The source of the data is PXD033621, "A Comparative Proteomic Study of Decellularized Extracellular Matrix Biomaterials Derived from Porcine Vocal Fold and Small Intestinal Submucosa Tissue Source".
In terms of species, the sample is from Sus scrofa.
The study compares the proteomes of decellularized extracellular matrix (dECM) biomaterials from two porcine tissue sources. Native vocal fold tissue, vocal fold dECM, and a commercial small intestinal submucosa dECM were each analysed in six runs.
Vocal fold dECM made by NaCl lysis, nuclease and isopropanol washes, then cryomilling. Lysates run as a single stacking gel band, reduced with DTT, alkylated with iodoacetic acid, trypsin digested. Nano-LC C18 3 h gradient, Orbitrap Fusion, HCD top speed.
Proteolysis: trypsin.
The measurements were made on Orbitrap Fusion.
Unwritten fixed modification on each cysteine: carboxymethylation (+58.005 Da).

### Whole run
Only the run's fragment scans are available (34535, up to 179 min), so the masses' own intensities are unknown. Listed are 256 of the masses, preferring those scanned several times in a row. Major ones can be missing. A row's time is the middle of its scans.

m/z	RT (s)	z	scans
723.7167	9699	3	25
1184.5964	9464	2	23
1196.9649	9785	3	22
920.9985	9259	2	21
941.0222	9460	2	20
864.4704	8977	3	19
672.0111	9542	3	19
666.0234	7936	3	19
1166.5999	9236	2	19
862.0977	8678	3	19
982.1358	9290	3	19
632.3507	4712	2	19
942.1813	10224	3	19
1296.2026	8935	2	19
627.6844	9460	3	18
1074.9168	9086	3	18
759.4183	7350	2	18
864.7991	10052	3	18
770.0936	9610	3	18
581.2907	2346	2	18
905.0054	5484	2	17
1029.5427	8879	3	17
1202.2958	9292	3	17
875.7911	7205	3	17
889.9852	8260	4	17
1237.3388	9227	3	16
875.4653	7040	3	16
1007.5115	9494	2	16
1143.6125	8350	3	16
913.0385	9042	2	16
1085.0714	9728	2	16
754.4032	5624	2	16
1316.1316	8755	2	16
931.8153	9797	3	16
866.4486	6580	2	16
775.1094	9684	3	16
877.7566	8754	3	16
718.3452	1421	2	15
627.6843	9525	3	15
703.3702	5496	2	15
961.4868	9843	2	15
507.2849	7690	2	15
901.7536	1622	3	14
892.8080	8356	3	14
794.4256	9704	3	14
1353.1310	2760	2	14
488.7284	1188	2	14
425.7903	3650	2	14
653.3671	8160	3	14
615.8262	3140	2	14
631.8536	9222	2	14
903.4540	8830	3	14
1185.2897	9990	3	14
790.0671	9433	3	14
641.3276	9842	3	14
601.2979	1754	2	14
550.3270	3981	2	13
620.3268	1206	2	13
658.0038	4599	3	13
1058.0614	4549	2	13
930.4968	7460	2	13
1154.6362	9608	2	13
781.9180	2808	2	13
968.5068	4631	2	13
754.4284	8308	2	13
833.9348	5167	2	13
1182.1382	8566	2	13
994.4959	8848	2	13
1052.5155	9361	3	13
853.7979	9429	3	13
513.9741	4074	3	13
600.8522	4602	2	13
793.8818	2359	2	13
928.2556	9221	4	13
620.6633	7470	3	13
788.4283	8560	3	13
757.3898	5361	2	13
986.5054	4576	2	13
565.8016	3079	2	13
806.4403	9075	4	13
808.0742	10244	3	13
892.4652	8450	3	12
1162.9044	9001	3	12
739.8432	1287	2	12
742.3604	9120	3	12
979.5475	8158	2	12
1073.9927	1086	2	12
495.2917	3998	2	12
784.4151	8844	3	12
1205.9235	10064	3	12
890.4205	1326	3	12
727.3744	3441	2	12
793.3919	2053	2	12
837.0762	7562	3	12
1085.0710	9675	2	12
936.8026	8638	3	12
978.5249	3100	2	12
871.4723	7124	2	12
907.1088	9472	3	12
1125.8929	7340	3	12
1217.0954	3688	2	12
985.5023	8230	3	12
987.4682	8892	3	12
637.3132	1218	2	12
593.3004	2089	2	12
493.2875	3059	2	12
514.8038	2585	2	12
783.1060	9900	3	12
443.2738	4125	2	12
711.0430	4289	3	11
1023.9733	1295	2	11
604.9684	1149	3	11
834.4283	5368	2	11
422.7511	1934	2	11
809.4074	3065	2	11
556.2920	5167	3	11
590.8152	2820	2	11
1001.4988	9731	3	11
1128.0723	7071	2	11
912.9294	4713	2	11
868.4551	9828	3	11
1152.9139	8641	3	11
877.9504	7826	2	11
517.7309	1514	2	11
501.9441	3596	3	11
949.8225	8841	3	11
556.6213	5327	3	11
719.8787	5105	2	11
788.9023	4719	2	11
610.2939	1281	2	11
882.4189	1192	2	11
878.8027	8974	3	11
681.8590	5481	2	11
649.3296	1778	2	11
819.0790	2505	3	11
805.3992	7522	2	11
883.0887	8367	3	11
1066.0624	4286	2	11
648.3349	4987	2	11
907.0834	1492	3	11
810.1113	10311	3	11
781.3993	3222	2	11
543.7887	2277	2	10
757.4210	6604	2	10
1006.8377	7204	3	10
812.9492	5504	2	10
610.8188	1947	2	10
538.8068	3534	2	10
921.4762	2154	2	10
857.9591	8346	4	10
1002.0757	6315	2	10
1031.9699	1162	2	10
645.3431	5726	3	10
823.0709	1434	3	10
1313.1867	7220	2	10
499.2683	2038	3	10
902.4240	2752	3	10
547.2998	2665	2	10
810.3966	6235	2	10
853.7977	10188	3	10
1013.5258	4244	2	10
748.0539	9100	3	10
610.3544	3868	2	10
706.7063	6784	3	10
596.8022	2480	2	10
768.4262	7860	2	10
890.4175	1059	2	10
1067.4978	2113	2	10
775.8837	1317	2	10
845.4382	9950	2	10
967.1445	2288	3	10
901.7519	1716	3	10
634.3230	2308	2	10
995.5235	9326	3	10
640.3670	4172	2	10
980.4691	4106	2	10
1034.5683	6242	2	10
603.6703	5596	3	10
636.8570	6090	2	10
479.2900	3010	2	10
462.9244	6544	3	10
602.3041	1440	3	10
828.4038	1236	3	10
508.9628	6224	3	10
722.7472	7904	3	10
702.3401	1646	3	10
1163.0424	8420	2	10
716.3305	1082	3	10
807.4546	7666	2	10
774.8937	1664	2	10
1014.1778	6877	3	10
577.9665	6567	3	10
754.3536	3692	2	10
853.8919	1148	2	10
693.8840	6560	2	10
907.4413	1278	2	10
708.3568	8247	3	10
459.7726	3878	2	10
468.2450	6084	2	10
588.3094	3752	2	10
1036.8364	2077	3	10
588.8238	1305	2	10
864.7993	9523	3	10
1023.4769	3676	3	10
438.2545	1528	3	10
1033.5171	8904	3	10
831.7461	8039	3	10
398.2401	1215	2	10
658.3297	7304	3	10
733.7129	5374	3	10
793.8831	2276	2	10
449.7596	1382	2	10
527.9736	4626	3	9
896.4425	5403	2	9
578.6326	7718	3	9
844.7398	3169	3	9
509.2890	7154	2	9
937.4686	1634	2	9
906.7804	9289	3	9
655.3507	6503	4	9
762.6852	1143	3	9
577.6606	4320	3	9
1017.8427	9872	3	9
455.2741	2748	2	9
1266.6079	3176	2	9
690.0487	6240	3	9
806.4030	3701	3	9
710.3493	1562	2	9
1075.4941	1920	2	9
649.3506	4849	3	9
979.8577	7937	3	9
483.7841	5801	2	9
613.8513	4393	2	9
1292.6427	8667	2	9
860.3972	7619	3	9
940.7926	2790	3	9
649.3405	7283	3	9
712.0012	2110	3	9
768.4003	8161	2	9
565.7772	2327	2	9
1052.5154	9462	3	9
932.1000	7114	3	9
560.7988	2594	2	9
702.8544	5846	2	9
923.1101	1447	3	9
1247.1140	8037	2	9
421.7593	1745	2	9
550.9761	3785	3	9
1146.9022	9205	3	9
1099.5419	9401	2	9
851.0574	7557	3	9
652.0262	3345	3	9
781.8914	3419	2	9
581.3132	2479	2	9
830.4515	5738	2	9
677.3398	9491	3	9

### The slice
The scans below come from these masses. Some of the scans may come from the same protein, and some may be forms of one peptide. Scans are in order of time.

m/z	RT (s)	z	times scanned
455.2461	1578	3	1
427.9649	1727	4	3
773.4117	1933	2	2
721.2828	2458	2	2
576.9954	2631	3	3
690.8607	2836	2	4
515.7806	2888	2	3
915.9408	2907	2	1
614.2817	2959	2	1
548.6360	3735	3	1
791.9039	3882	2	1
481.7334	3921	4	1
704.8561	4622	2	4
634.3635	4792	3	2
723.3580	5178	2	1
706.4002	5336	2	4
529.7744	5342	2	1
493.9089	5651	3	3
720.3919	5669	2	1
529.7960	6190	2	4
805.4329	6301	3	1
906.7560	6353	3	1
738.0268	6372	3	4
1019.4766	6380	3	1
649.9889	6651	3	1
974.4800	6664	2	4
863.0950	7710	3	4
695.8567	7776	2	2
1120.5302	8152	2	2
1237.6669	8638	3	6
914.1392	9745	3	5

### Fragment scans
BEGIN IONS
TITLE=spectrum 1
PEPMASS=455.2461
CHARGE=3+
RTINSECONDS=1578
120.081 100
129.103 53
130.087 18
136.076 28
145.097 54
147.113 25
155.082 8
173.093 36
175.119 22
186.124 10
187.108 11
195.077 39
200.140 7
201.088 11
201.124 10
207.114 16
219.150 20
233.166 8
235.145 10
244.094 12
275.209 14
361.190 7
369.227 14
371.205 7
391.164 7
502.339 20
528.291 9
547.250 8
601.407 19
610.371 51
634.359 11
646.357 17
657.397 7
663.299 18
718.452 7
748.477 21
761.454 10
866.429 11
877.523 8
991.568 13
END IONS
Best match: TAAENEFVNLKK (99%)
Protein: a variant or close relative of Keratin, type II cytoskeletal 5 (A0A4X1WBQ8)
Fragment matches:
F immonium 120.081
a2 145.097
y1-H2O 129.103
b2 173.093
y1 147.113
y6 748.477
y4 502.339
y5 601.407
y1-NH3 130.087
y2 275.209
y8 991.568
int(EN) 244.094
int(AE) 201.088
b2-H2O 155.082
y7 877.523
int(FVN) 361.190
int(NEF) 391.164

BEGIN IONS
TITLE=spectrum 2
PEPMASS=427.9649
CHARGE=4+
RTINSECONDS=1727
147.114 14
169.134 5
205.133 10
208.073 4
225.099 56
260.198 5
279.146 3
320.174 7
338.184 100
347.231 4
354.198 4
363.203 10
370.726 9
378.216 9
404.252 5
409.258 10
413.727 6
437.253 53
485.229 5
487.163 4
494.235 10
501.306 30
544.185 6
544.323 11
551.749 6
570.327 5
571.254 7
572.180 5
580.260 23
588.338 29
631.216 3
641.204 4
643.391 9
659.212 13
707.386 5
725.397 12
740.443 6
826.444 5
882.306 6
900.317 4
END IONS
Best match: SHLVLGDCTHSPGSLK (99%)
Protein: BPI fold-containing family A member 1 (BPIFA1, Q5XW65)
Fragment matches:
b3 338.184
b2 225.099
b4 437.253
y5 501.306
y6 588.338
y11++ 580.260
y1 147.114
y7 725.397
y7++ 363.203
a4 409.258
y9++ 494.235
b3-H2O 320.174
y11-H2O++ 571.254
y10++ 551.749
y8++ 413.727
y2 260.198
y4 404.252
y9-H2O++ 485.229
y8 826.444
y6-H2O 570.327
y7-H2O 707.386
y7-H2O++ 354.198
int(CTHS) 487.163
y3 347.231

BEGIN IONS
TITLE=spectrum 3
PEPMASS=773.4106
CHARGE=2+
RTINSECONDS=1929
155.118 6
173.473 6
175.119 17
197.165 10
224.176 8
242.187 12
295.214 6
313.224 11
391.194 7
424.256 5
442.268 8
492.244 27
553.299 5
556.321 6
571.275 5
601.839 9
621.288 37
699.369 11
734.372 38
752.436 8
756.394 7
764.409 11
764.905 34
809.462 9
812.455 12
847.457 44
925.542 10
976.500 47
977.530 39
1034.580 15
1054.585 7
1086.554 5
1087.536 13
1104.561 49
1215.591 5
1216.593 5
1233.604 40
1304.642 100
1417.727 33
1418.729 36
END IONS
Best match: KLAEQELIETSER (99%)
Protein: Myosin-7 (MYH7, P79293)
Fragment matches:
y11 1304.642
y9 1104.561
y8 976.500
y7 847.457
y10 1233.604
y6 734.372
y5 621.288
y12 M+1 1418.729
prec-NH3++ 764.905
y12 1417.727
y4 492.244
y1 175.119
y9-NH3 1087.536
b2 242.187
b7 812.455
prec-H2O++ 764.409
b3 313.224
b6 699.369
b8 925.542
b2-H2O 224.176
b4 442.268
b9 1054.585
y3 391.194
b3-H2O 295.214
y9-H2O 1086.554
b4-H2O 424.256
y10-H2O M+1 1216.593
y10-H2O 1215.591
b5-NH3 553.299

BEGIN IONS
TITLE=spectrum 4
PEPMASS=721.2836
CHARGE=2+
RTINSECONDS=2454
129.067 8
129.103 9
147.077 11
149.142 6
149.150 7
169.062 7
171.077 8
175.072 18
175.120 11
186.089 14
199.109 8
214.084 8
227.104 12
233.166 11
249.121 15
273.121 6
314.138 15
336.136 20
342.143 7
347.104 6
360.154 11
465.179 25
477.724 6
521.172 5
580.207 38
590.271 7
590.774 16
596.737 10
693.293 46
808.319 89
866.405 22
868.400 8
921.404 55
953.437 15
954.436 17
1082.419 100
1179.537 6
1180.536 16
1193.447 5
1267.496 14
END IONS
Best match: SSGQCLDIDECR (99%)
Protein: Fibulin-5 (FBLN5, A0A8D1IY11)
Fragment matches:
y8 1082.419
y6 808.319
y7 921.404
y5 693.293
y4 580.207
y3 465.179
y2 336.136
b2 175.072
y10 1267.496
int(GQ) 186.089
a2 147.077
b4 360.154
y1 175.120
y9-H2O++ 596.737
b3-H2O 214.084
b4-H2O 342.143
int(SGQ) 273.121
int(GQC) 347.104
y9-NH3 1193.447
b5 521.172

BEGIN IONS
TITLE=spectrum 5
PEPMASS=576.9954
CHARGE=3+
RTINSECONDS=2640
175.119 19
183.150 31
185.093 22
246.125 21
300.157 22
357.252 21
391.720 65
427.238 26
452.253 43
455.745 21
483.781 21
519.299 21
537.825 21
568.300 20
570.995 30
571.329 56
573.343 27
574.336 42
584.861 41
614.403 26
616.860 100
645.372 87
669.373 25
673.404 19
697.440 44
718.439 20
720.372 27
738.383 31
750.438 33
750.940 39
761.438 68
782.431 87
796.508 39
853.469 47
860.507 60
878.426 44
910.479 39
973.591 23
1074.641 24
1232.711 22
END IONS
Best match: QTGPISATLVM[+15.9949]TRPIK (99%)
Protein: Fibulin-5 (FBLN5, A0A8D1IY11)
Fragment matches:
y11++ 616.860
y6 761.438
y7 860.507
prec-H2O+++ M+1 571.329
y6-CH4SO 697.440
y11-CH4SO++ 584.861
y14++ M+1 750.940
y7-CH4SO 796.508
y14++ 750.438
b8-H2O 738.383
prec-H2O+++ 570.995
y10++ 573.343
y5 614.403
y9 1074.641
y8 973.591
y11 1232.711
y9++ 537.825
y3 357.252
y14-CH4SO++ 718.439
y12++ 673.404

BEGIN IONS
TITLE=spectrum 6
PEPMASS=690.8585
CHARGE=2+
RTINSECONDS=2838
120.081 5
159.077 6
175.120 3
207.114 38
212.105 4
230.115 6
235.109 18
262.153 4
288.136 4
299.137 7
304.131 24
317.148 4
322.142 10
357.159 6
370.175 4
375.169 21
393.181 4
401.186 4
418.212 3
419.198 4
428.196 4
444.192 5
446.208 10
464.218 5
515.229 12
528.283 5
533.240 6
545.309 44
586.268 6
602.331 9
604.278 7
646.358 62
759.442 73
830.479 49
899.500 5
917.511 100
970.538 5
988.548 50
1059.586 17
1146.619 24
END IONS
Best match: SFSAASAITPSVSR (99%)
Protein: Keratin, type II cytoskeletal 5 (A0A4X1WBQ8) (or a close relative)
Fragment matches:
y9 917.511
y7 759.442
y6 646.358
y10 988.548
y8 830.479
y5 545.309
a2 207.114
b3-H2O 304.131
y12 1146.619
b4-H2O 375.169
b2 235.109
y11 1059.586
b3 322.142
b5-H2O 446.208
b7-H2O 604.278
int(SA) 159.077
int(SAA) 230.115
b6-H2O 533.240
F immonium 120.081
y5-NH3 528.283
b5 464.218
y10-H2O 970.538
y9-H2O 899.500
int(SAA-H2O) 212.105
b4 393.181
int(SAAS) 317.148
y2 262.153
y1 175.120

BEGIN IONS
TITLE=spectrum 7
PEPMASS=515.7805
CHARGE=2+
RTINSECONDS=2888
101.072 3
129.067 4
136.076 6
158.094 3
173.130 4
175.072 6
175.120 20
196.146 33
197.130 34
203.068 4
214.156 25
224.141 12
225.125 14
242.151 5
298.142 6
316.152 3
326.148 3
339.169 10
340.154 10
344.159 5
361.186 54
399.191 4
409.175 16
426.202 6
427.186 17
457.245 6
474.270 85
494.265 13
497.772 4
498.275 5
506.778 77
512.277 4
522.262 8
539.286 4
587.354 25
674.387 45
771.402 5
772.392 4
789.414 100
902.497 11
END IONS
Best match: QLDSILGER (55%); alternatively QLDSLLGER (40%)
The sequence fits with Ile and with Leu.
Protein: Keratin, type II cytoskeletal 5 (A0A4X1WBQ8) (or a close relative)
Fragment matches (first sequence):
y7 789.414
y4 474.270
prec-H2O++ 506.778
y3 361.186
y6 674.387
a2 214.156
y5 587.354
y1 175.120
b4-NH3 427.186
b2-NH3 225.125
b2-H2O 224.141
y8 902.497
b3-NH3 340.154
b3-H2O 339.169
int(DS-CO) 175.072
b4-H2O 426.202
y4-NH3 457.245
int(LDS-H2O) 298.142
b2 242.151
y3-NH3 344.159
y7-H2O 771.402
int(DS) 203.068
b5-H2O 539.286
y7-NH3 772.392
a1 101.072
int(LDS) 316.152
y1-NH3 158.094

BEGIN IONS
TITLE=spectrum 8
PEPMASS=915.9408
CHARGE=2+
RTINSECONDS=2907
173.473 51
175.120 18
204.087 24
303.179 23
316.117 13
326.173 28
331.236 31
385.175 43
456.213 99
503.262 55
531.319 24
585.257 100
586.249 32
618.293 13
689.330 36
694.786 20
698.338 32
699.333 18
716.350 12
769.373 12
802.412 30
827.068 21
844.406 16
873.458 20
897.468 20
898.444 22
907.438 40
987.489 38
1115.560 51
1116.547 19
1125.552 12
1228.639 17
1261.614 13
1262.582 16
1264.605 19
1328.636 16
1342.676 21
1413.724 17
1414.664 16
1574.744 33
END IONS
Best match: KQCANLQNAIADAEQR (99%)
Protein: Keratin, type II cytoskeletal 5 (A0A4X1WBQ8) (or a close relative)
Fragment matches:
b5-H2O 585.257
y4 503.262
y10 1115.560
prec-NH3++ 907.438
y9 987.489
y6 689.330
y14 1574.744
b6-H2O 698.338
y7 802.412
y2 303.179
y12 1342.676
y8 873.458
y1 175.120
b6-NH3 699.333
y13 1413.724
y11 1228.639
b12 1328.636
b7 844.406
int(DAE) 316.117
y5 618.293
b10-NH3 1125.552
b6 716.350

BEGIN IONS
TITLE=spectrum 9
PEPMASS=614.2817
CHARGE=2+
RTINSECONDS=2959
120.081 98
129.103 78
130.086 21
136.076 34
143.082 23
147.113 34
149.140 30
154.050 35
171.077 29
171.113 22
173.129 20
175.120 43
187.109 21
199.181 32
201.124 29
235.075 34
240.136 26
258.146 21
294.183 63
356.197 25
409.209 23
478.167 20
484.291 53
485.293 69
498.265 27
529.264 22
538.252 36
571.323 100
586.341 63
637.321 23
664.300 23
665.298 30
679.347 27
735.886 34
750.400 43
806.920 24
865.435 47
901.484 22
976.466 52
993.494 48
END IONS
Best match: SM[+15.9949]QDLVEDFK (99%)
Protein: Keratin, type II cytoskeletal 5 (A0A4X1WBQ8) (or a close relative)
Fragment matches:
F immonium 120.081
y1-H2O 129.103
y2 294.183
y8-NH3 976.466
y8 993.494
y7 865.435
y6 750.400
y4 538.252
b2 235.075
y1 147.113
b2-CH4SO 171.077
y5 637.321
y3 409.209
y1-NH3 130.086
b4 478.167

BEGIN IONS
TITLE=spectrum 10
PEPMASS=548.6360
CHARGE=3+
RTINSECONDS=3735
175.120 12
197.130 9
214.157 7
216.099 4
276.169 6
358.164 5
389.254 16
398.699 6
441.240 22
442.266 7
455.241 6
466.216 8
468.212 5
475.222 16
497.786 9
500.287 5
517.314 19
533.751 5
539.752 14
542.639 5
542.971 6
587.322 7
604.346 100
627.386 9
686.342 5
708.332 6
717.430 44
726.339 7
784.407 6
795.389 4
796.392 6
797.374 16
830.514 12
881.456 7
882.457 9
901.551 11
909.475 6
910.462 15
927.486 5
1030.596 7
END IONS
Best match: QLDEKEALISQLTR (99%)
Protein: Myosin-7 (MYH7, P79293)
Fragment matches:
y5 604.346
y6 717.430
y4 517.314
y3 389.254
b7-NH3 797.374
b8-NH3 910.462
y7 830.514
y1 175.120
y8 901.551
b6-NH3 726.339
a2 214.157
y9 1030.596
int(KEAL) 442.266
y5-NH3 587.322
y2 276.169
prec-NH3+++ 542.971
b7-H2O 796.392
b8-H2O 909.475
b8-H2O++ 455.241
b7-H2O++ 398.699
int(LDE) 358.164
y4-NH3 500.287
b4-H2O 468.212
b8 927.486
prec-H2O+++ 542.639
int(SQ) 216.099

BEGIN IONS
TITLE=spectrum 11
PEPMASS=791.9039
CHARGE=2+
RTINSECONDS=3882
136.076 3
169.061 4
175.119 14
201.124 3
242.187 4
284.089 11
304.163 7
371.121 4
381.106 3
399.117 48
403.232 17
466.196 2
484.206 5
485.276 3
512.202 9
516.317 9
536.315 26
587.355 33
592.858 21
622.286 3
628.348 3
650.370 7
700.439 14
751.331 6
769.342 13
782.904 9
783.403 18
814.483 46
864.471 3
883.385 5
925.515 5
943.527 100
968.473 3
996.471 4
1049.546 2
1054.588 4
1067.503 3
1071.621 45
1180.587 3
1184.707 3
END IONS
Best match: AN[-17.0265]DDLKENIAIVER (75%)
Protein: Myosin-7 (MYH7, P79293), if the peptide is right
Fragment matches:
y8 943.527
b4 399.117
y7 814.483
y9 1071.621
y5 587.355
y9++ 536.315
y10++ 592.858
prec-NH3++ 783.403
y3 403.232
y6 700.439
y1 175.119
b7 769.342
b3 284.089
y4 516.317
prec-H2O++ 782.904
b5 512.202
y11++ 650.370
y2 304.163
b7-H2O 751.331
b8 883.385
a5 484.206
y8-H2O 925.515
b2 169.061
int(LK) 242.187
y9-NH3 1054.588
a4 371.121
b9 996.471
b11 1180.587
y10 1184.707
b10 1067.503
b4-H2O 381.106
b6-H2O 622.286
int(LKEN) 485.276
a9 968.473

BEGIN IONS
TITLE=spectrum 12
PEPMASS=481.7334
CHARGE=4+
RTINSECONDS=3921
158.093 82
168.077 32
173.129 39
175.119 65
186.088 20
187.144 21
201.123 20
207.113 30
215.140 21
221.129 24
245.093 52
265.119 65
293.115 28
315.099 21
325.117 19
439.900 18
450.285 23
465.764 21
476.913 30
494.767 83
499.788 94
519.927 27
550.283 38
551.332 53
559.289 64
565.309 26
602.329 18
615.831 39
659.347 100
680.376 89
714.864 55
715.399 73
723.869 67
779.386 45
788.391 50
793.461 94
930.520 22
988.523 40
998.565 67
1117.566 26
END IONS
Best match: unassigned

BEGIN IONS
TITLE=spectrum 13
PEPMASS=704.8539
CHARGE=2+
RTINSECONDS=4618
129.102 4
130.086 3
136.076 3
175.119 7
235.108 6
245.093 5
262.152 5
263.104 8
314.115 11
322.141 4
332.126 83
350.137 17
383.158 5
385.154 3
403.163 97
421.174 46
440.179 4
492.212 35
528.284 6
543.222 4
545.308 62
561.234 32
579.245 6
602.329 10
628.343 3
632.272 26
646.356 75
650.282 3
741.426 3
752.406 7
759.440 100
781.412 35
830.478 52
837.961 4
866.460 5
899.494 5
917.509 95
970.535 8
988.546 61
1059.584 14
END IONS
Relative to scan 6, this peptide measures about 27.99 Da heavier. Shared peaks include that scan's y2, y5, y6, y7, y8, y9, y10 and y11. Moved by the same mass: scan 6's b2 to 263.104, b3 to 350.137, b4 to 421.174, b5 to 492.212.
Best match: [+27.9949]-SFSAASAITPSVSR (90%)
Protein: Keratin, type II cytoskeletal 5 (A0A4X1WBQ8) (or a close relative)
Fragment matches:
y7 759.440
b4-H2O 403.163
y9 917.509
b3-H2O 332.126
y6 646.356
y5 545.308
y10 988.546
y8 830.478
b4 421.174
b5 492.212
b6-H2O 561.234
b7-H2O 632.272
b3 350.137
y11 1059.584
b2 263.104
y10-H2O 970.535
y1 175.119
a2 235.108
y5-NH3 528.284
b6 579.245
y9-H2O 899.494
b2-H2O 245.093
y2 262.152
a3 322.141
y6-H2O 628.343
b7 650.282
y7-H2O 741.426

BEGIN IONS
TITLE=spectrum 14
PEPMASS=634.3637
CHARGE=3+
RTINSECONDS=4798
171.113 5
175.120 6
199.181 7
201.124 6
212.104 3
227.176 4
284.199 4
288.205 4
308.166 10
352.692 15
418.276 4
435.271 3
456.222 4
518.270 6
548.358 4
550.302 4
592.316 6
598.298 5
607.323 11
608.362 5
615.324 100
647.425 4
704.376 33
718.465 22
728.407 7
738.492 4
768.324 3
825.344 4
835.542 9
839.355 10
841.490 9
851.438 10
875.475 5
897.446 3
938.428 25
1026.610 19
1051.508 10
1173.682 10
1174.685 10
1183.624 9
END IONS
Best match: VALLIHAPPNFLPNTQR (99%)
Protein: Collagen type VI alpha 6 chain (COL6A6, A0A8D1BDC1)
Fragment matches:
y5 615.324
b7 718.465
b10 1026.610
b11 M+1 1174.685
y5++ 308.166
b11 1173.682
y10 1183.624
y6 728.407
int(LL-CO) 199.181
y1 175.120
y4 518.270
y10++ 592.316
y5-NH3 598.298
y7 875.475
b2 171.113
int(LL) 227.176
b3 284.199
b6 647.425
int(PPNF) 456.222
int(LIHA) 435.271
int(PN) 212.104

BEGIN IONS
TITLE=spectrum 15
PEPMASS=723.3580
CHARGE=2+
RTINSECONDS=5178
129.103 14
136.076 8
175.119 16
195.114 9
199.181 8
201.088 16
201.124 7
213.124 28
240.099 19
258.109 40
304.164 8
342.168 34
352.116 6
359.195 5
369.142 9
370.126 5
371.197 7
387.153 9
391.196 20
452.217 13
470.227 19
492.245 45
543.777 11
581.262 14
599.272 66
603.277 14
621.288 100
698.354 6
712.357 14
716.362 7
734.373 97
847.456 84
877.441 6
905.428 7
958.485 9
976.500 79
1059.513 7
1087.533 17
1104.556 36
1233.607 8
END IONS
Relative to scan 3, this peptide measures about 100.11 Da lighter. The peaks in common include that scan's y3, y4, y5, y6, y7, y8, y9 and y10. Moved by the same mass: scan 3's b3 to 213.124 (b2 here), b4 to 342.168 (b3 here), b6 to 599.272 (b5 here), b7 to 712.357 (b6 here).
Best match: [+27.9949]-LAEQELIETSER (90%)
Protein: Myosin-7 (MYH7, P79293)
Fragment matches:
y5 621.288
y6 734.373
y7 847.456
y8 976.500
b5 599.272
y4 492.245
int(EQ) 258.109
y9 1104.556
b3 342.168
b2 213.124
y3 391.196
b4 470.227
int(EQ-H2O) 240.099
y9-NH3 1087.533
y1 175.119
int(AE) 201.088
b5-H2O 581.262
y5-H2O 603.277
b6 712.357
b4-H2O 452.217
y9-H2O++ 543.777
y8-H2O 958.485
int(EQE-H2O) 369.142
int(EQE) 387.153
b2-H2O 195.114
y10 1233.607
y2 304.164
int(QEL) 371.197
y6-H2O 716.362

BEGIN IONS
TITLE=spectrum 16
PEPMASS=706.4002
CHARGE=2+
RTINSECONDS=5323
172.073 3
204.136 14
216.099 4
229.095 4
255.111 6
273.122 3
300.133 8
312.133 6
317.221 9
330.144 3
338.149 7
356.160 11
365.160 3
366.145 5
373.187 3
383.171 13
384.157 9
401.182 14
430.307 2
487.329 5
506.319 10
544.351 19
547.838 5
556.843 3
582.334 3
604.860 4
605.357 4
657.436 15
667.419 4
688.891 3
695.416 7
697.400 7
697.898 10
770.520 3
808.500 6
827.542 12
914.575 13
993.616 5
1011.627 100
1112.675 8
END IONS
Best match: AGGNTPSGLLGGLLGK (99%)
Protein: BPI fold-containing family A member 1 (BPIFA1, Q5XW65)
Fragment matches:
y11 1011.627
y6 544.351
y7 657.436
b5 401.182
y2 204.136
b5-H2O 383.171
y10 914.575
y9 827.542
y11++ 506.319
prec-NH3++ 697.898
b5-NH3 384.157
y3 317.221
b4 300.133
y12 1112.675
prec-H2O++ 697.400
int(GNT-H2O) 255.111
y12-H2O++ 547.838
y11-H2O 993.616
y5 487.329
int(GGN) 229.095
y13-NH3++ 605.357
int(NT) 216.099
y13-H2O++ 604.860
y8 770.520
int(GNT) 273.122
y12++ 556.843
int(GGNT) 330.144
a5 373.187
int(GN) 172.073
y4 430.307

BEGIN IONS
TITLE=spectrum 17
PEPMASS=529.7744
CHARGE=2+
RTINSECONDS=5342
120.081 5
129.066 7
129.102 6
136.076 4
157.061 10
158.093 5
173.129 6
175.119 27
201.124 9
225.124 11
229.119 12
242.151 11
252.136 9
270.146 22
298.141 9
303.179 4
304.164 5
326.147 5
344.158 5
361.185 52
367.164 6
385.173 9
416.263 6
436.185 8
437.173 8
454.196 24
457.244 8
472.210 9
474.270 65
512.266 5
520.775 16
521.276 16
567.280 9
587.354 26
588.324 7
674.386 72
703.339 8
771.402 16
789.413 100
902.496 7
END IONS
Best match: [+27.9949]-QLDSILGER (90%)
Protein: Keratin, type II cytoskeletal 5 (A0A4X1WBQ8) (or a close relative)
Fragment matches:
y7 789.413
y6 674.386
y4 474.270
y3 361.185
y1 175.119
y5 587.354
b4-H2O 454.196
b2 270.146
prec-H2O++ M+1 521.276
y7-H2O 771.402
prec-H2O++ 520.775
int(LD) 229.119
a2 242.151
b1 157.061
b3 385.173
b2-H2O 252.136
int(SI) 201.124
b4 472.210
b5-H2O 567.280
y4-NH3 457.244
y8 902.496
a1 129.066
b3-H2O 367.164
int(SI-CO) 173.129
y3-NH3 344.158
y2 304.164
y1-NH3 158.093

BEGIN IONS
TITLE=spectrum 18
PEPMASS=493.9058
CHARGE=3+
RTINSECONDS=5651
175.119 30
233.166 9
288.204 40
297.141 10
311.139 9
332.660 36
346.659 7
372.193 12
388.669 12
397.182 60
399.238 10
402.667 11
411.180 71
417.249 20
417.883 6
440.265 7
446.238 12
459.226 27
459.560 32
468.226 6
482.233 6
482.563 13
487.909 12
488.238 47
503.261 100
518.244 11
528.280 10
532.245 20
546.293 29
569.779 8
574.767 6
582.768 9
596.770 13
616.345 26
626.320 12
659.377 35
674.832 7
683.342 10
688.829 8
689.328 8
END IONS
Best match: NNLLQAELEELR and a calcium ion in place of two protons (+37.947 Da), position not fixed by the fragments (90%)
Protein: Myosin-7 (MYH7, P79293)
Fragment matches:
prec-NH3+++ 488.238
y2 288.204
y5 659.377
y1 175.119
y4 546.293
y3 417.249
y10++ 626.320
prec-H2O+++ 487.909
y3-H2O 399.238
y11++ 683.342
y4-H2O 528.280
y9++ 569.779
y11-NH3++ 674.832
y10+++ 417.883

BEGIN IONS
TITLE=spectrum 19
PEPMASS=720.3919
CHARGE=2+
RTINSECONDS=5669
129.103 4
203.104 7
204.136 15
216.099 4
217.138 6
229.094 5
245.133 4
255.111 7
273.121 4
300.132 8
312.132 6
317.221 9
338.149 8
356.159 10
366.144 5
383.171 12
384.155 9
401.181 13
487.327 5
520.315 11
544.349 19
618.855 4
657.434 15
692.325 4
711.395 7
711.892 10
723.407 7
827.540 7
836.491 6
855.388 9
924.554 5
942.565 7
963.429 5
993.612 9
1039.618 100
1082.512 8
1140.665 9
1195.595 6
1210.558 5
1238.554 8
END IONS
Compared with scan 16, the neutral mass is about 27.98 Da heavier. Recurring here: scan 16's b4, b5, y2, y3, y5, y6, y7 and y9. Shifted by that mass, divided by the ion's charge: scan 16's y10 to 942.565, y11 to 1039.618, y11++ to 520.315, y12 to 1140.665.
Best match: AGGNTPS[+27.9949]GLLGGLLGK (90%)
Protein: BPI fold-containing family A member 1 (BPIFA1, Q5XW65)
Fragment matches:
y11 1039.618
y6 544.349
y7 657.434
y2 204.136
b5 401.181
b5-H2O 383.171
y11++ 520.315
prec-NH3++ 711.892
y12 1140.665
b5-NH3 384.155
y3 317.221
b4 300.132
y10 942.565
prec-H2O++ 711.395
int(GNT-H2O) 255.111
y9 827.540
int(GGN) 229.094
y10-H2O 924.554
y5 487.327
int(NT) 216.099
y1-H2O 129.103
y13-H2O++ 618.855
int(GNT) 273.121

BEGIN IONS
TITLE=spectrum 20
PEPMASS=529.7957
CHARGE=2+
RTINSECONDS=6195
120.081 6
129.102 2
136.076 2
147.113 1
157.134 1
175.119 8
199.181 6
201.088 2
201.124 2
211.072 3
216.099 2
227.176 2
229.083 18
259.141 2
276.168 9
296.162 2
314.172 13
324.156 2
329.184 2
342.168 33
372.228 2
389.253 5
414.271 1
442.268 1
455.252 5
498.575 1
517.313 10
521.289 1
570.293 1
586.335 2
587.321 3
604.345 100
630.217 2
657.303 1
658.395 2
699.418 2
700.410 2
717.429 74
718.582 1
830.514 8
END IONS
Against scan 10, the neutral mass is about 585.31 Da lighter. Shared peaks include scan 10's y1, y2, y3, y4, y5, y6 and y7. Shifted by that mass: scan 10's b8 to 342.168 (b3 here).
Best match: [+27.9949]-EALISQLTR (85%)
Protein: Myosin-7 (MYH7, P79293)
Fragment matches:
y5 604.345
y6 717.429
b3 342.168
b2 229.083
a3 314.172
y4 517.313
y2 276.168
y1 175.119
y7 830.514
int(LI-CO) 199.181
y3 389.253
b4 455.252
y5-NH3 587.321
b2-H2O 211.072
y6-H2O 699.418
y2-NH3 259.141
int(ISQ) 329.184
y5-H2O 586.335
a2 201.088
y3-NH3 372.228
int(IS) 201.124
int(SQ) 216.099
b3-H2O 324.156
int(LI) 227.176
prec-NH3++ 521.289
int(LISQ) 442.268

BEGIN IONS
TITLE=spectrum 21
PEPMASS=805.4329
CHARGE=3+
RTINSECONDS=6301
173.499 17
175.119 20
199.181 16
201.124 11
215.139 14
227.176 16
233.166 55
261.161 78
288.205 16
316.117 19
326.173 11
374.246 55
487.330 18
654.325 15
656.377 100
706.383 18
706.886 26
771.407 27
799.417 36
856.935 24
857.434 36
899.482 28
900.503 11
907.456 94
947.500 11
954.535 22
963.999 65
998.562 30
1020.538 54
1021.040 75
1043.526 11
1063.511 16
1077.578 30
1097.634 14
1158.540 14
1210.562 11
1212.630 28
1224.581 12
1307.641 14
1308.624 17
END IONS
Best match: FLILITDGEAQDVVKDPAEALR as its M+1 isotope (90%)
Protein: Collagen type VI alpha 6 chain (COL6A6, A0A8D1BDC1)
Fragment matches:
y6 656.377
y17++ 907.456
b2 261.161
y19++ M+1 1021.040
y18++ 963.999
a2 233.166
b3 374.246
y19++ 1020.538
y15++ 799.417
y16++ M+1 857.434
y9 998.562
y7 771.407
y13++ M+1 706.886
y16++ 856.935
y1 175.119
b4 487.330
y13++ 706.383
y2 288.205
int(LI-CO) 199.181
int(LI) 227.176
int(IT) 215.139
y10 1097.634

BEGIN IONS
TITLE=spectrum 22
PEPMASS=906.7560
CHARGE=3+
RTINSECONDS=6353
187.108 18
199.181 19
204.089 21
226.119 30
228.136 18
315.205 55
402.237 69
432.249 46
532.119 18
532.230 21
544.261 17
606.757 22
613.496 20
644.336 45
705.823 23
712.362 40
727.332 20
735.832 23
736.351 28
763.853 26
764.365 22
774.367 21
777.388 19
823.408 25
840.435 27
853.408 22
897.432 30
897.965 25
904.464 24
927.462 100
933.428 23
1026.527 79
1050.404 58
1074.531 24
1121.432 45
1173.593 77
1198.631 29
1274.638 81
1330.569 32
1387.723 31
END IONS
Best match: MAHIGQNTCTGSALTFVSQYFSPAK as its M+1 isotope (75%); alternatively MAHIGQN[+0.9840]TCTGSALTFVSQYFSPAK (10%)
The 1 Da shift has two readings: isotope or deamidation.
Protein: Collagen type VI alpha 6 chain (COL6A6, A0A8D1BDC1)
Fragment matches (first sequence):
y8 927.462
y11 1274.638
y9 1026.527
y10 1173.593
y4 402.237
y3 315.205
y6 712.362
b13 1330.569
y12 1387.723
y7 840.435
b15-H2O++ 763.853
y7-NH3 823.408
b8 853.408
int(VS) 187.108

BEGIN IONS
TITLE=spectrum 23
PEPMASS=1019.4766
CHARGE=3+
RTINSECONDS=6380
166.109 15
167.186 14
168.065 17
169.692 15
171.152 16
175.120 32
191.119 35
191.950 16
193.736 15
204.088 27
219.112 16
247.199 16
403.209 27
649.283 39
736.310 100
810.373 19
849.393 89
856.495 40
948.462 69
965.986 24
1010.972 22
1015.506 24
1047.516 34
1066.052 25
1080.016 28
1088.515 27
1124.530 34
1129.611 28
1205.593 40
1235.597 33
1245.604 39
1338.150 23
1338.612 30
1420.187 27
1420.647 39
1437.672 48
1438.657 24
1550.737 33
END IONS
Best match: AFYDAELAQMQTHISDTSVVLSMDNNR (99%)
Protein: a variant or close relative of Keratin, type II cytoskeletal 5 (A0A4X1WBQ8)
Fragment matches:
y6 736.310
y7 849.393
y8 948.462
y13 1437.672
y5 649.283
y13-NH3 1420.647
a2 191.119
y9 1047.516
y11 1235.597
y14 1550.737
y1 175.120
y19-NH3++ 1080.016
y19++ 1088.515
y3 403.209
y24++ 1338.150
b7 810.373
b2 219.112

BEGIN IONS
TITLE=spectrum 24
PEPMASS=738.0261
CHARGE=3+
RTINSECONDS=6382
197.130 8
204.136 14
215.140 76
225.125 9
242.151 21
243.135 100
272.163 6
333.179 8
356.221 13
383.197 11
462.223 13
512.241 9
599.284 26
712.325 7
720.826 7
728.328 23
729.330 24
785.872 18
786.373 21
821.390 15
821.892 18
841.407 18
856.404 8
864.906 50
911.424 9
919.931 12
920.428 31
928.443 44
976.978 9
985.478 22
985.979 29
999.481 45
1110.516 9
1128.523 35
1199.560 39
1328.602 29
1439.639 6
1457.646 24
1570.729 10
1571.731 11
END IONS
Best match: LELQSALEEAEASLEHEEGK (99%)
Protein: Myosin-7 (MYH7, P79293)
Fragment matches:
b2 243.135
a2 215.140
y16++ 864.906
y9 999.481
y8 928.443
y11 1199.560
y10 1128.523
y17-NH3++ 920.428
y12 1328.602
y18++ M+1 985.979
y5 599.284
y13 1457.646
y13++ 729.330
y6 728.328
y18++ 985.478
y14++ M+1 786.373
int(LQ) 242.151
y14++ 785.872
y7 841.407
y15++ M+1 821.892
y15++ 821.390
y2 204.136
y4 462.223
b3 356.221
y17-H2O++ 919.931
y14 M+1 1571.731
y14 1570.729
b2-H2O 225.125
y10-H2O 1110.516
y8-NH3 911.424
y3 333.179
y13-H2O 1439.639
int(SAL) 272.163

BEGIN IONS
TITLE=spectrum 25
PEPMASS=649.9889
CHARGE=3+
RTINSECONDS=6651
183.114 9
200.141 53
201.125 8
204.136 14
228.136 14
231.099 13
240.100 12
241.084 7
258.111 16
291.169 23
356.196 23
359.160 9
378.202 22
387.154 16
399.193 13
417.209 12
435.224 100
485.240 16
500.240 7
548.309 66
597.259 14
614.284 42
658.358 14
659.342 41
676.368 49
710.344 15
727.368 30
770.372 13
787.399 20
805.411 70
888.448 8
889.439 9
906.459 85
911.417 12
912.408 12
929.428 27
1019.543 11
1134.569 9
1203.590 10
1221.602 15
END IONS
Best match: NLQEEISDLTEQLGSSGK (99%)
Protein: Myosin-7 (MYH7, P79293)
Fragment matches:
y5 435.224
y9 906.459
y8 805.411
y6 548.309
a2 200.141
y7 676.368
b5 614.284
y7-NH3 659.342
b6 727.368
b8 929.428
y3 291.169
b3 356.196
y4 378.202
y8-H2O 787.399
int(QE) 258.111
b4 485.240
int(QEE) 387.154
b6-NH3 710.344
y12 1221.602
y2 204.136
b2 228.136
b5-NH3 597.259
y7-H2O 658.358
int(TE) 231.099
b8-H2O 911.417
int(QE-H2O) 240.100
y5-H2O 417.209
b8-NH3 912.408
y10 1019.543
y12-H2O 1203.590
y9-NH3 889.439
int(IS-H2O) 183.114
y11 1134.569
int(TEQ) 359.160
y9-H2O 888.448
int(IS) 201.125
int(LQEE) 500.240

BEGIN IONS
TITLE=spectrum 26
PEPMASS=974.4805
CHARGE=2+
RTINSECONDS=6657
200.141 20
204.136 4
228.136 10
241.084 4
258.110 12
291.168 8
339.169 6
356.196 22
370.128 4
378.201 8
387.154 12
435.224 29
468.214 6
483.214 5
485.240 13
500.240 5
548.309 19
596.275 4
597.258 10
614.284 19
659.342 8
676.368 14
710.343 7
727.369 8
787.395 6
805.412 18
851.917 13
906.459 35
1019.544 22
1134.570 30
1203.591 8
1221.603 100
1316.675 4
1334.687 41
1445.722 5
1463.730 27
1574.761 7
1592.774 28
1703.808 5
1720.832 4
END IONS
The same neutral mass as scan 25, in a different charge state and at about the same time. Recurring here: that scan's y5, y6, y7, y8, y9, y10, y11 and y12.
Best match: NLQEEISDLTEQLGSSGK (99%)
Protein: Myosin-7 (MYH7, P79293)
Fragment matches:
y12 1221.603
y13 1334.687
y9 906.459
y11 1134.570
y5 435.224
y15 1592.774
y14 1463.730
b3 356.196
y10 1019.544
a2 200.141
b5 614.284
y6 548.309
y8 805.412
y7 676.368
y16-H2O++ 851.917
b4 485.240
int(QEE) 387.154
int(QE) 258.110
b2 228.136
b5-NH3 597.258
b6 727.369
y3 291.168
y4 378.201
y7-NH3 659.342
y12-H2O 1203.591
b6-NH3 710.343
y15-H2O 1574.761
b3-NH3 339.169
y8-H2O 787.395
b4-NH3 468.214
y14-H2O 1445.722
int(LQEE) 500.240
y16-NH3 1703.808
y16 1720.832
y2 204.136
b5-H2O 596.275
y13-H2O 1316.675

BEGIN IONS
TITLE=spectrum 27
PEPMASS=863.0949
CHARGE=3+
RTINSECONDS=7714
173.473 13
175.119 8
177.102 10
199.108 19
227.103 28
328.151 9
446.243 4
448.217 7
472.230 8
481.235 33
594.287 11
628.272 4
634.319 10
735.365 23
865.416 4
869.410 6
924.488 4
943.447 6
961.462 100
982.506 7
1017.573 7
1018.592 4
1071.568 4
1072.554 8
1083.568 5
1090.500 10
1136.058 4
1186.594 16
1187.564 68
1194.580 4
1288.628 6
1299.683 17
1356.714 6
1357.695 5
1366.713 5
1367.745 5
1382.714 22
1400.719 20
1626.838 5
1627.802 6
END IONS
Best match: GFLGALLDHFDITPEPETSVTGDR (99%)
Protein: Collagen type VI alpha 6 chain (COL6A6, A0A8D1BDC1)
Fragment matches:
y9 961.462
y11 1187.564
y9++ 481.235
int(PE) 227.103
y7 735.365
b13-H2O 1382.714
b13 1400.719
int(TP) 199.108
b12 1299.683
b11 1186.594
y11++ 594.287
y10 1090.500
y6 634.319
a2 177.102
int(TPE) 328.151
y1 175.119
y9-H2O++ 472.230
y4 448.217
y9-H2O 943.447
b15 1626.838
b5 446.243
b10 1071.568
b9 924.488

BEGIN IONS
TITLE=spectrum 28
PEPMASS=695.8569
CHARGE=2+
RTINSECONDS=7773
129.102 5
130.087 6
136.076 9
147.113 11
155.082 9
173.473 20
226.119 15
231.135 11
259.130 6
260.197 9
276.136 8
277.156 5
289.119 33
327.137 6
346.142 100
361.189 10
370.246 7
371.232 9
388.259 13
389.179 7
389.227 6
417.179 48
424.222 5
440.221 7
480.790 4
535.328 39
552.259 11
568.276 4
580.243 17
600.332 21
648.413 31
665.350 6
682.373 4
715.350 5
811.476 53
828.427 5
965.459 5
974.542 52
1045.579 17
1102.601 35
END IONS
Best match: [+27.9949]-YPGAYYIFQIK (90%)
Protein: Fibulin-5 (FBLN5, A0A8D1IY11)
Fragment matches:
b3 346.142
y6 811.476
y7 974.542
b4 417.179
y4 535.328
y9 1102.601
b2 289.119
y5 648.413
y10++ 600.332
y8 1045.579
b5 580.243
int(PGA) 226.119
y3 388.259
y1 147.113
y2 260.197
y3-NH3 371.232
int(PG) 155.082
Y immonium 136.076
int(FQ) 276.136
y3-H2O 370.246
int(YYI) 440.221
int(YY) 327.137
y1-NH3 130.087
y1-H2O 129.102
int(YI) 277.156

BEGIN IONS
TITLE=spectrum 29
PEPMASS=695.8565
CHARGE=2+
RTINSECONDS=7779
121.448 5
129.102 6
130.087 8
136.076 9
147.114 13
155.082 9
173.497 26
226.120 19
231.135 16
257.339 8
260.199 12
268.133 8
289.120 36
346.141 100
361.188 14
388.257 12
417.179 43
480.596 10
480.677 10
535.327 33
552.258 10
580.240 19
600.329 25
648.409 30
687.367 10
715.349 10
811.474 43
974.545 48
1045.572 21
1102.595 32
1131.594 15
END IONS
Same precursor as scan 28 and at about the same time. The peaks in common include scan 28's y3, y4, y5, y6, y7, y8, y9 and y10++.
Best match: [+27.9949]-YPGAYYIFQIK (90%)
Protein: Fibulin-5 (FBLN5, A0A8D1IY11)
Fragment matches:
b3 346.141
y7 974.545
b4 417.179
y6 811.474
b2 289.120
y4 535.327
y9 1102.595
y5 648.409
y10++ 600.329
y8 1045.572
b5 580.240
int(PGA) 226.120
y1 147.114
y3 388.257
y2 260.199
int(PG) 155.082
Y immonium 136.076
y1-NH3 130.087
y1-H2O 129.102

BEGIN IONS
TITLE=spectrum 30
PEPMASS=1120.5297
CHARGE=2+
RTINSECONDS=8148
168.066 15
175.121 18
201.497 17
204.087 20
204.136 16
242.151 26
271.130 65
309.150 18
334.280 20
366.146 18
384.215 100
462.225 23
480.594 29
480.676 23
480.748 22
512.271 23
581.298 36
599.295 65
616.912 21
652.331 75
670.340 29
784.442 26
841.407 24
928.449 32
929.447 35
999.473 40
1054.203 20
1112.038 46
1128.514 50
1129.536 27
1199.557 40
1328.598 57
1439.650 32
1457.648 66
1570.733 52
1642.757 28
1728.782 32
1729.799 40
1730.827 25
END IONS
Relative to scan 24, this peptide measures about 27.99 Da heavier. Recurring here: scan 24's y7, y8, y9, y10, y11, y12, y13 and y14. Moved by the same mass: scan 24's b2 to 271.130, b3 to 384.215.
Best match: [+27.9949]-LELQSALEEAEASLEHEEGK (90%)
Protein: Myosin-7 (MYH7, P79293)
Fragment matches:
b3 384.215
b6-H2O 652.331
y13 1457.648
b2 271.130
b5 599.295
y12 1328.598
y14 1570.733
y10 1128.514
prec-NH3++ 1112.038
y16 M+1 1729.799
y11 1199.557
y9 999.473
b5-H2O 581.298
y8 M+1 929.447
y16 1728.782
y8 928.449
y13-H2O 1439.650
b6 670.340
int(LQ) 242.151
y7 841.407
b4 512.271
y4 462.225
y2 204.136

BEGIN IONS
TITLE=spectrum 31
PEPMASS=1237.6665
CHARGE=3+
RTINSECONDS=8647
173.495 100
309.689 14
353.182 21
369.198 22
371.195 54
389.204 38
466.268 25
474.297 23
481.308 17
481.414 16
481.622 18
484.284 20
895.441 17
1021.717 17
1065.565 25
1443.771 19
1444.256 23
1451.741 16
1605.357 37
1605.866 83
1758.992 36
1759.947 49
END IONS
Best match: LSSTIPLLNDIVDLQITDPQ[+0.9840]LLELGLVQSPDGHR (50%)
Protein: BPI fold-containing family A member 1 (BPIFA1, Q5XW65), if the peptide is right
Fragment matches:
b15-NH3 1605.866
b4-H2O 371.195
y16 1759.947
b4 389.204
y29++ 1605.357
y3 369.198
b5-H2O 484.284
y26++ 1443.771
y8 895.441

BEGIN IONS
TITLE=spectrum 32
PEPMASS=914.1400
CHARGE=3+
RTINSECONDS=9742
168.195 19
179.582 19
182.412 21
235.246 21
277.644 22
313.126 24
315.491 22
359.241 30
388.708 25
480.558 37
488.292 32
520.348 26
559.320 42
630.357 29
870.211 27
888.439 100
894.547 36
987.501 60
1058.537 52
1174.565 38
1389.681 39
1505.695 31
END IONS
Best match: QFPPILVVLASADSEDAVEEAAEALR (90%)
Protein: Collagen type VI alpha 6 chain (COL6A6, A0A8D1BDC1)
Fragment matches:
y8 888.439
y9 987.501
y10 1058.537
y5 559.320
b8 894.547
y4 488.292
y3 359.241
y6 630.357
int(PPILV) 520.348

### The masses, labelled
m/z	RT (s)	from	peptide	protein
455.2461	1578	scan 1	TAAENEFVNLKK	a variant or close relative of Keratin, type II cytoskeletal 5 (A0A4X1WBQ8)
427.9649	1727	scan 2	SHLVLGDCTHSPGSLK	BPIFA1
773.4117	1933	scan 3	KLAEQELIETSER	MYH7
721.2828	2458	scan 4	SSGQCLDIDECR	FBLN5
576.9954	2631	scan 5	QTGPISATLVM[+15.9949]TRPIK	FBLN5
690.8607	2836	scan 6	SFSAASAITPSVSR	Keratin, type II cytoskeletal 5 (A0A4X1WBQ8) (or a close relative)
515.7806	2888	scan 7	QLDSILGER (I or L uncertain)	Keratin, type II cytoskeletal 5 (A0A4X1WBQ8) (or a close relative)
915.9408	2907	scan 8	KQCANLQNAIADAEQR	Keratin, type II cytoskeletal 5 (A0A4X1WBQ8) (or a close relative)
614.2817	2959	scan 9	SM[+15.9949]QDLVEDFK	Keratin, type II cytoskeletal 5 (A0A4X1WBQ8) (or a close relative)
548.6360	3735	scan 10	QLDEKEALISQLTR	MYH7
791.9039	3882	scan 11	AN[-17.0265]DDLKENIAIVER (uncertain)	MYH7, if the peptide is right
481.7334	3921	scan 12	not assigned	-
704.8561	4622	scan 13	[+27.9949]-SFSAASAITPSVSR	Keratin, type II cytoskeletal 5 (A0A4X1WBQ8) (or a close relative)
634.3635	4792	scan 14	VALLIHAPPNFLPNTQR	COL6A6
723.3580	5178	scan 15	[+27.9949]-LAEQELIETSER	MYH7
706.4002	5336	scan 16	AGGNTPSGLLGGLLGK	BPIFA1
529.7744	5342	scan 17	[+27.9949]-QLDSILGER	Keratin, type II cytoskeletal 5 (A0A4X1WBQ8) (or a close relative)
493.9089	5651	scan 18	NNLLQAELEELR + a calcium ion in place of two protons (+37.947 Da) (site open)	MYH7
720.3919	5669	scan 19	AGGNTPS[+27.9949]GLLGGLLGK	BPIFA1
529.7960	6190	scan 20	[+27.9949]-EALISQLTR	MYH7
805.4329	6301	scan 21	FLILITDGEAQDVVKDPAEALR as its M+1 isotope	COL6A6
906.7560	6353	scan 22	MAHIGQNTCTGSALTFVSQYFSPAK as its M+1 isotope (uncertain)	COL6A6
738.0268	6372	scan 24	LELQSALEEAEASLEHEEGK	MYH7
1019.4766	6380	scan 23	AFYDAELAQMQTHISDTSVVLSMDNNR	a variant or close relative of Keratin, type II cytoskeletal 5 (A0A4X1WBQ8)
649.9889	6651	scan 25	NLQEEISDLTEQLGSSGK	MYH7
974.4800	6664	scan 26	NLQEEISDLTEQLGSSGK	MYH7
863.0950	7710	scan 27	GFLGALLDHFDITPEPETSVTGDR	COL6A6
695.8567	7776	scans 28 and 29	[+27.9949]-YPGAYYIFQIK	FBLN5
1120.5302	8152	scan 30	[+27.9949]-LELQSALEEAEASLEHEEGK	MYH7
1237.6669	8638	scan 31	LSSTIPLLNDIVDLQITDPQ[+0.9840]LLELGLVQSPDGHR (uncertain)	BPIFA1, if the peptide is right
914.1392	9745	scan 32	QFPPILVVLASADSEDAVEEAAEALR	COL6A6

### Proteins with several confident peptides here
- Scans 1, 6, 7, 8, 9, 13, 17 and 23: 6 peptides of Keratin, type II cytoskeletal 5 (A0A4X1WBQ8) or of its close relatives.
- Scans 2, 16 and 19: 2 peptides of BPI fold-containing family A member 1 (BPIFA1, Q5XW65). These scans cover residues 73-88 and 166-181 of its 249 residues. Scan 31 may belong here too.
- Scans 3, 10, 15, 18, 20, 24, 25, 26 and 30: 7 peptides of Myosin-7 (MYH7, P79293). These scans cover residues 1290-1303, 1504-1521, 1538-1557, 1678-1689 and 1700-1712 of its 1935 residues. Scan 11 may belong here too.
- Scans 4, 5, 28 and 29: 3 peptides of Fibulin-5 (FBLN5, A0A8D1IY11). These scans cover residues 51-62, 389-399 and 411-426 of its 463 residues.
- Scans 14, 21, 22, 27 and 32: 5 peptides of Collagen type VI alpha 6 chain (COL6A6, A0A8D1BDC1). These scans cover residues 128-153, 690-714, 723-744 and 1984-2024 of its 2268 residues.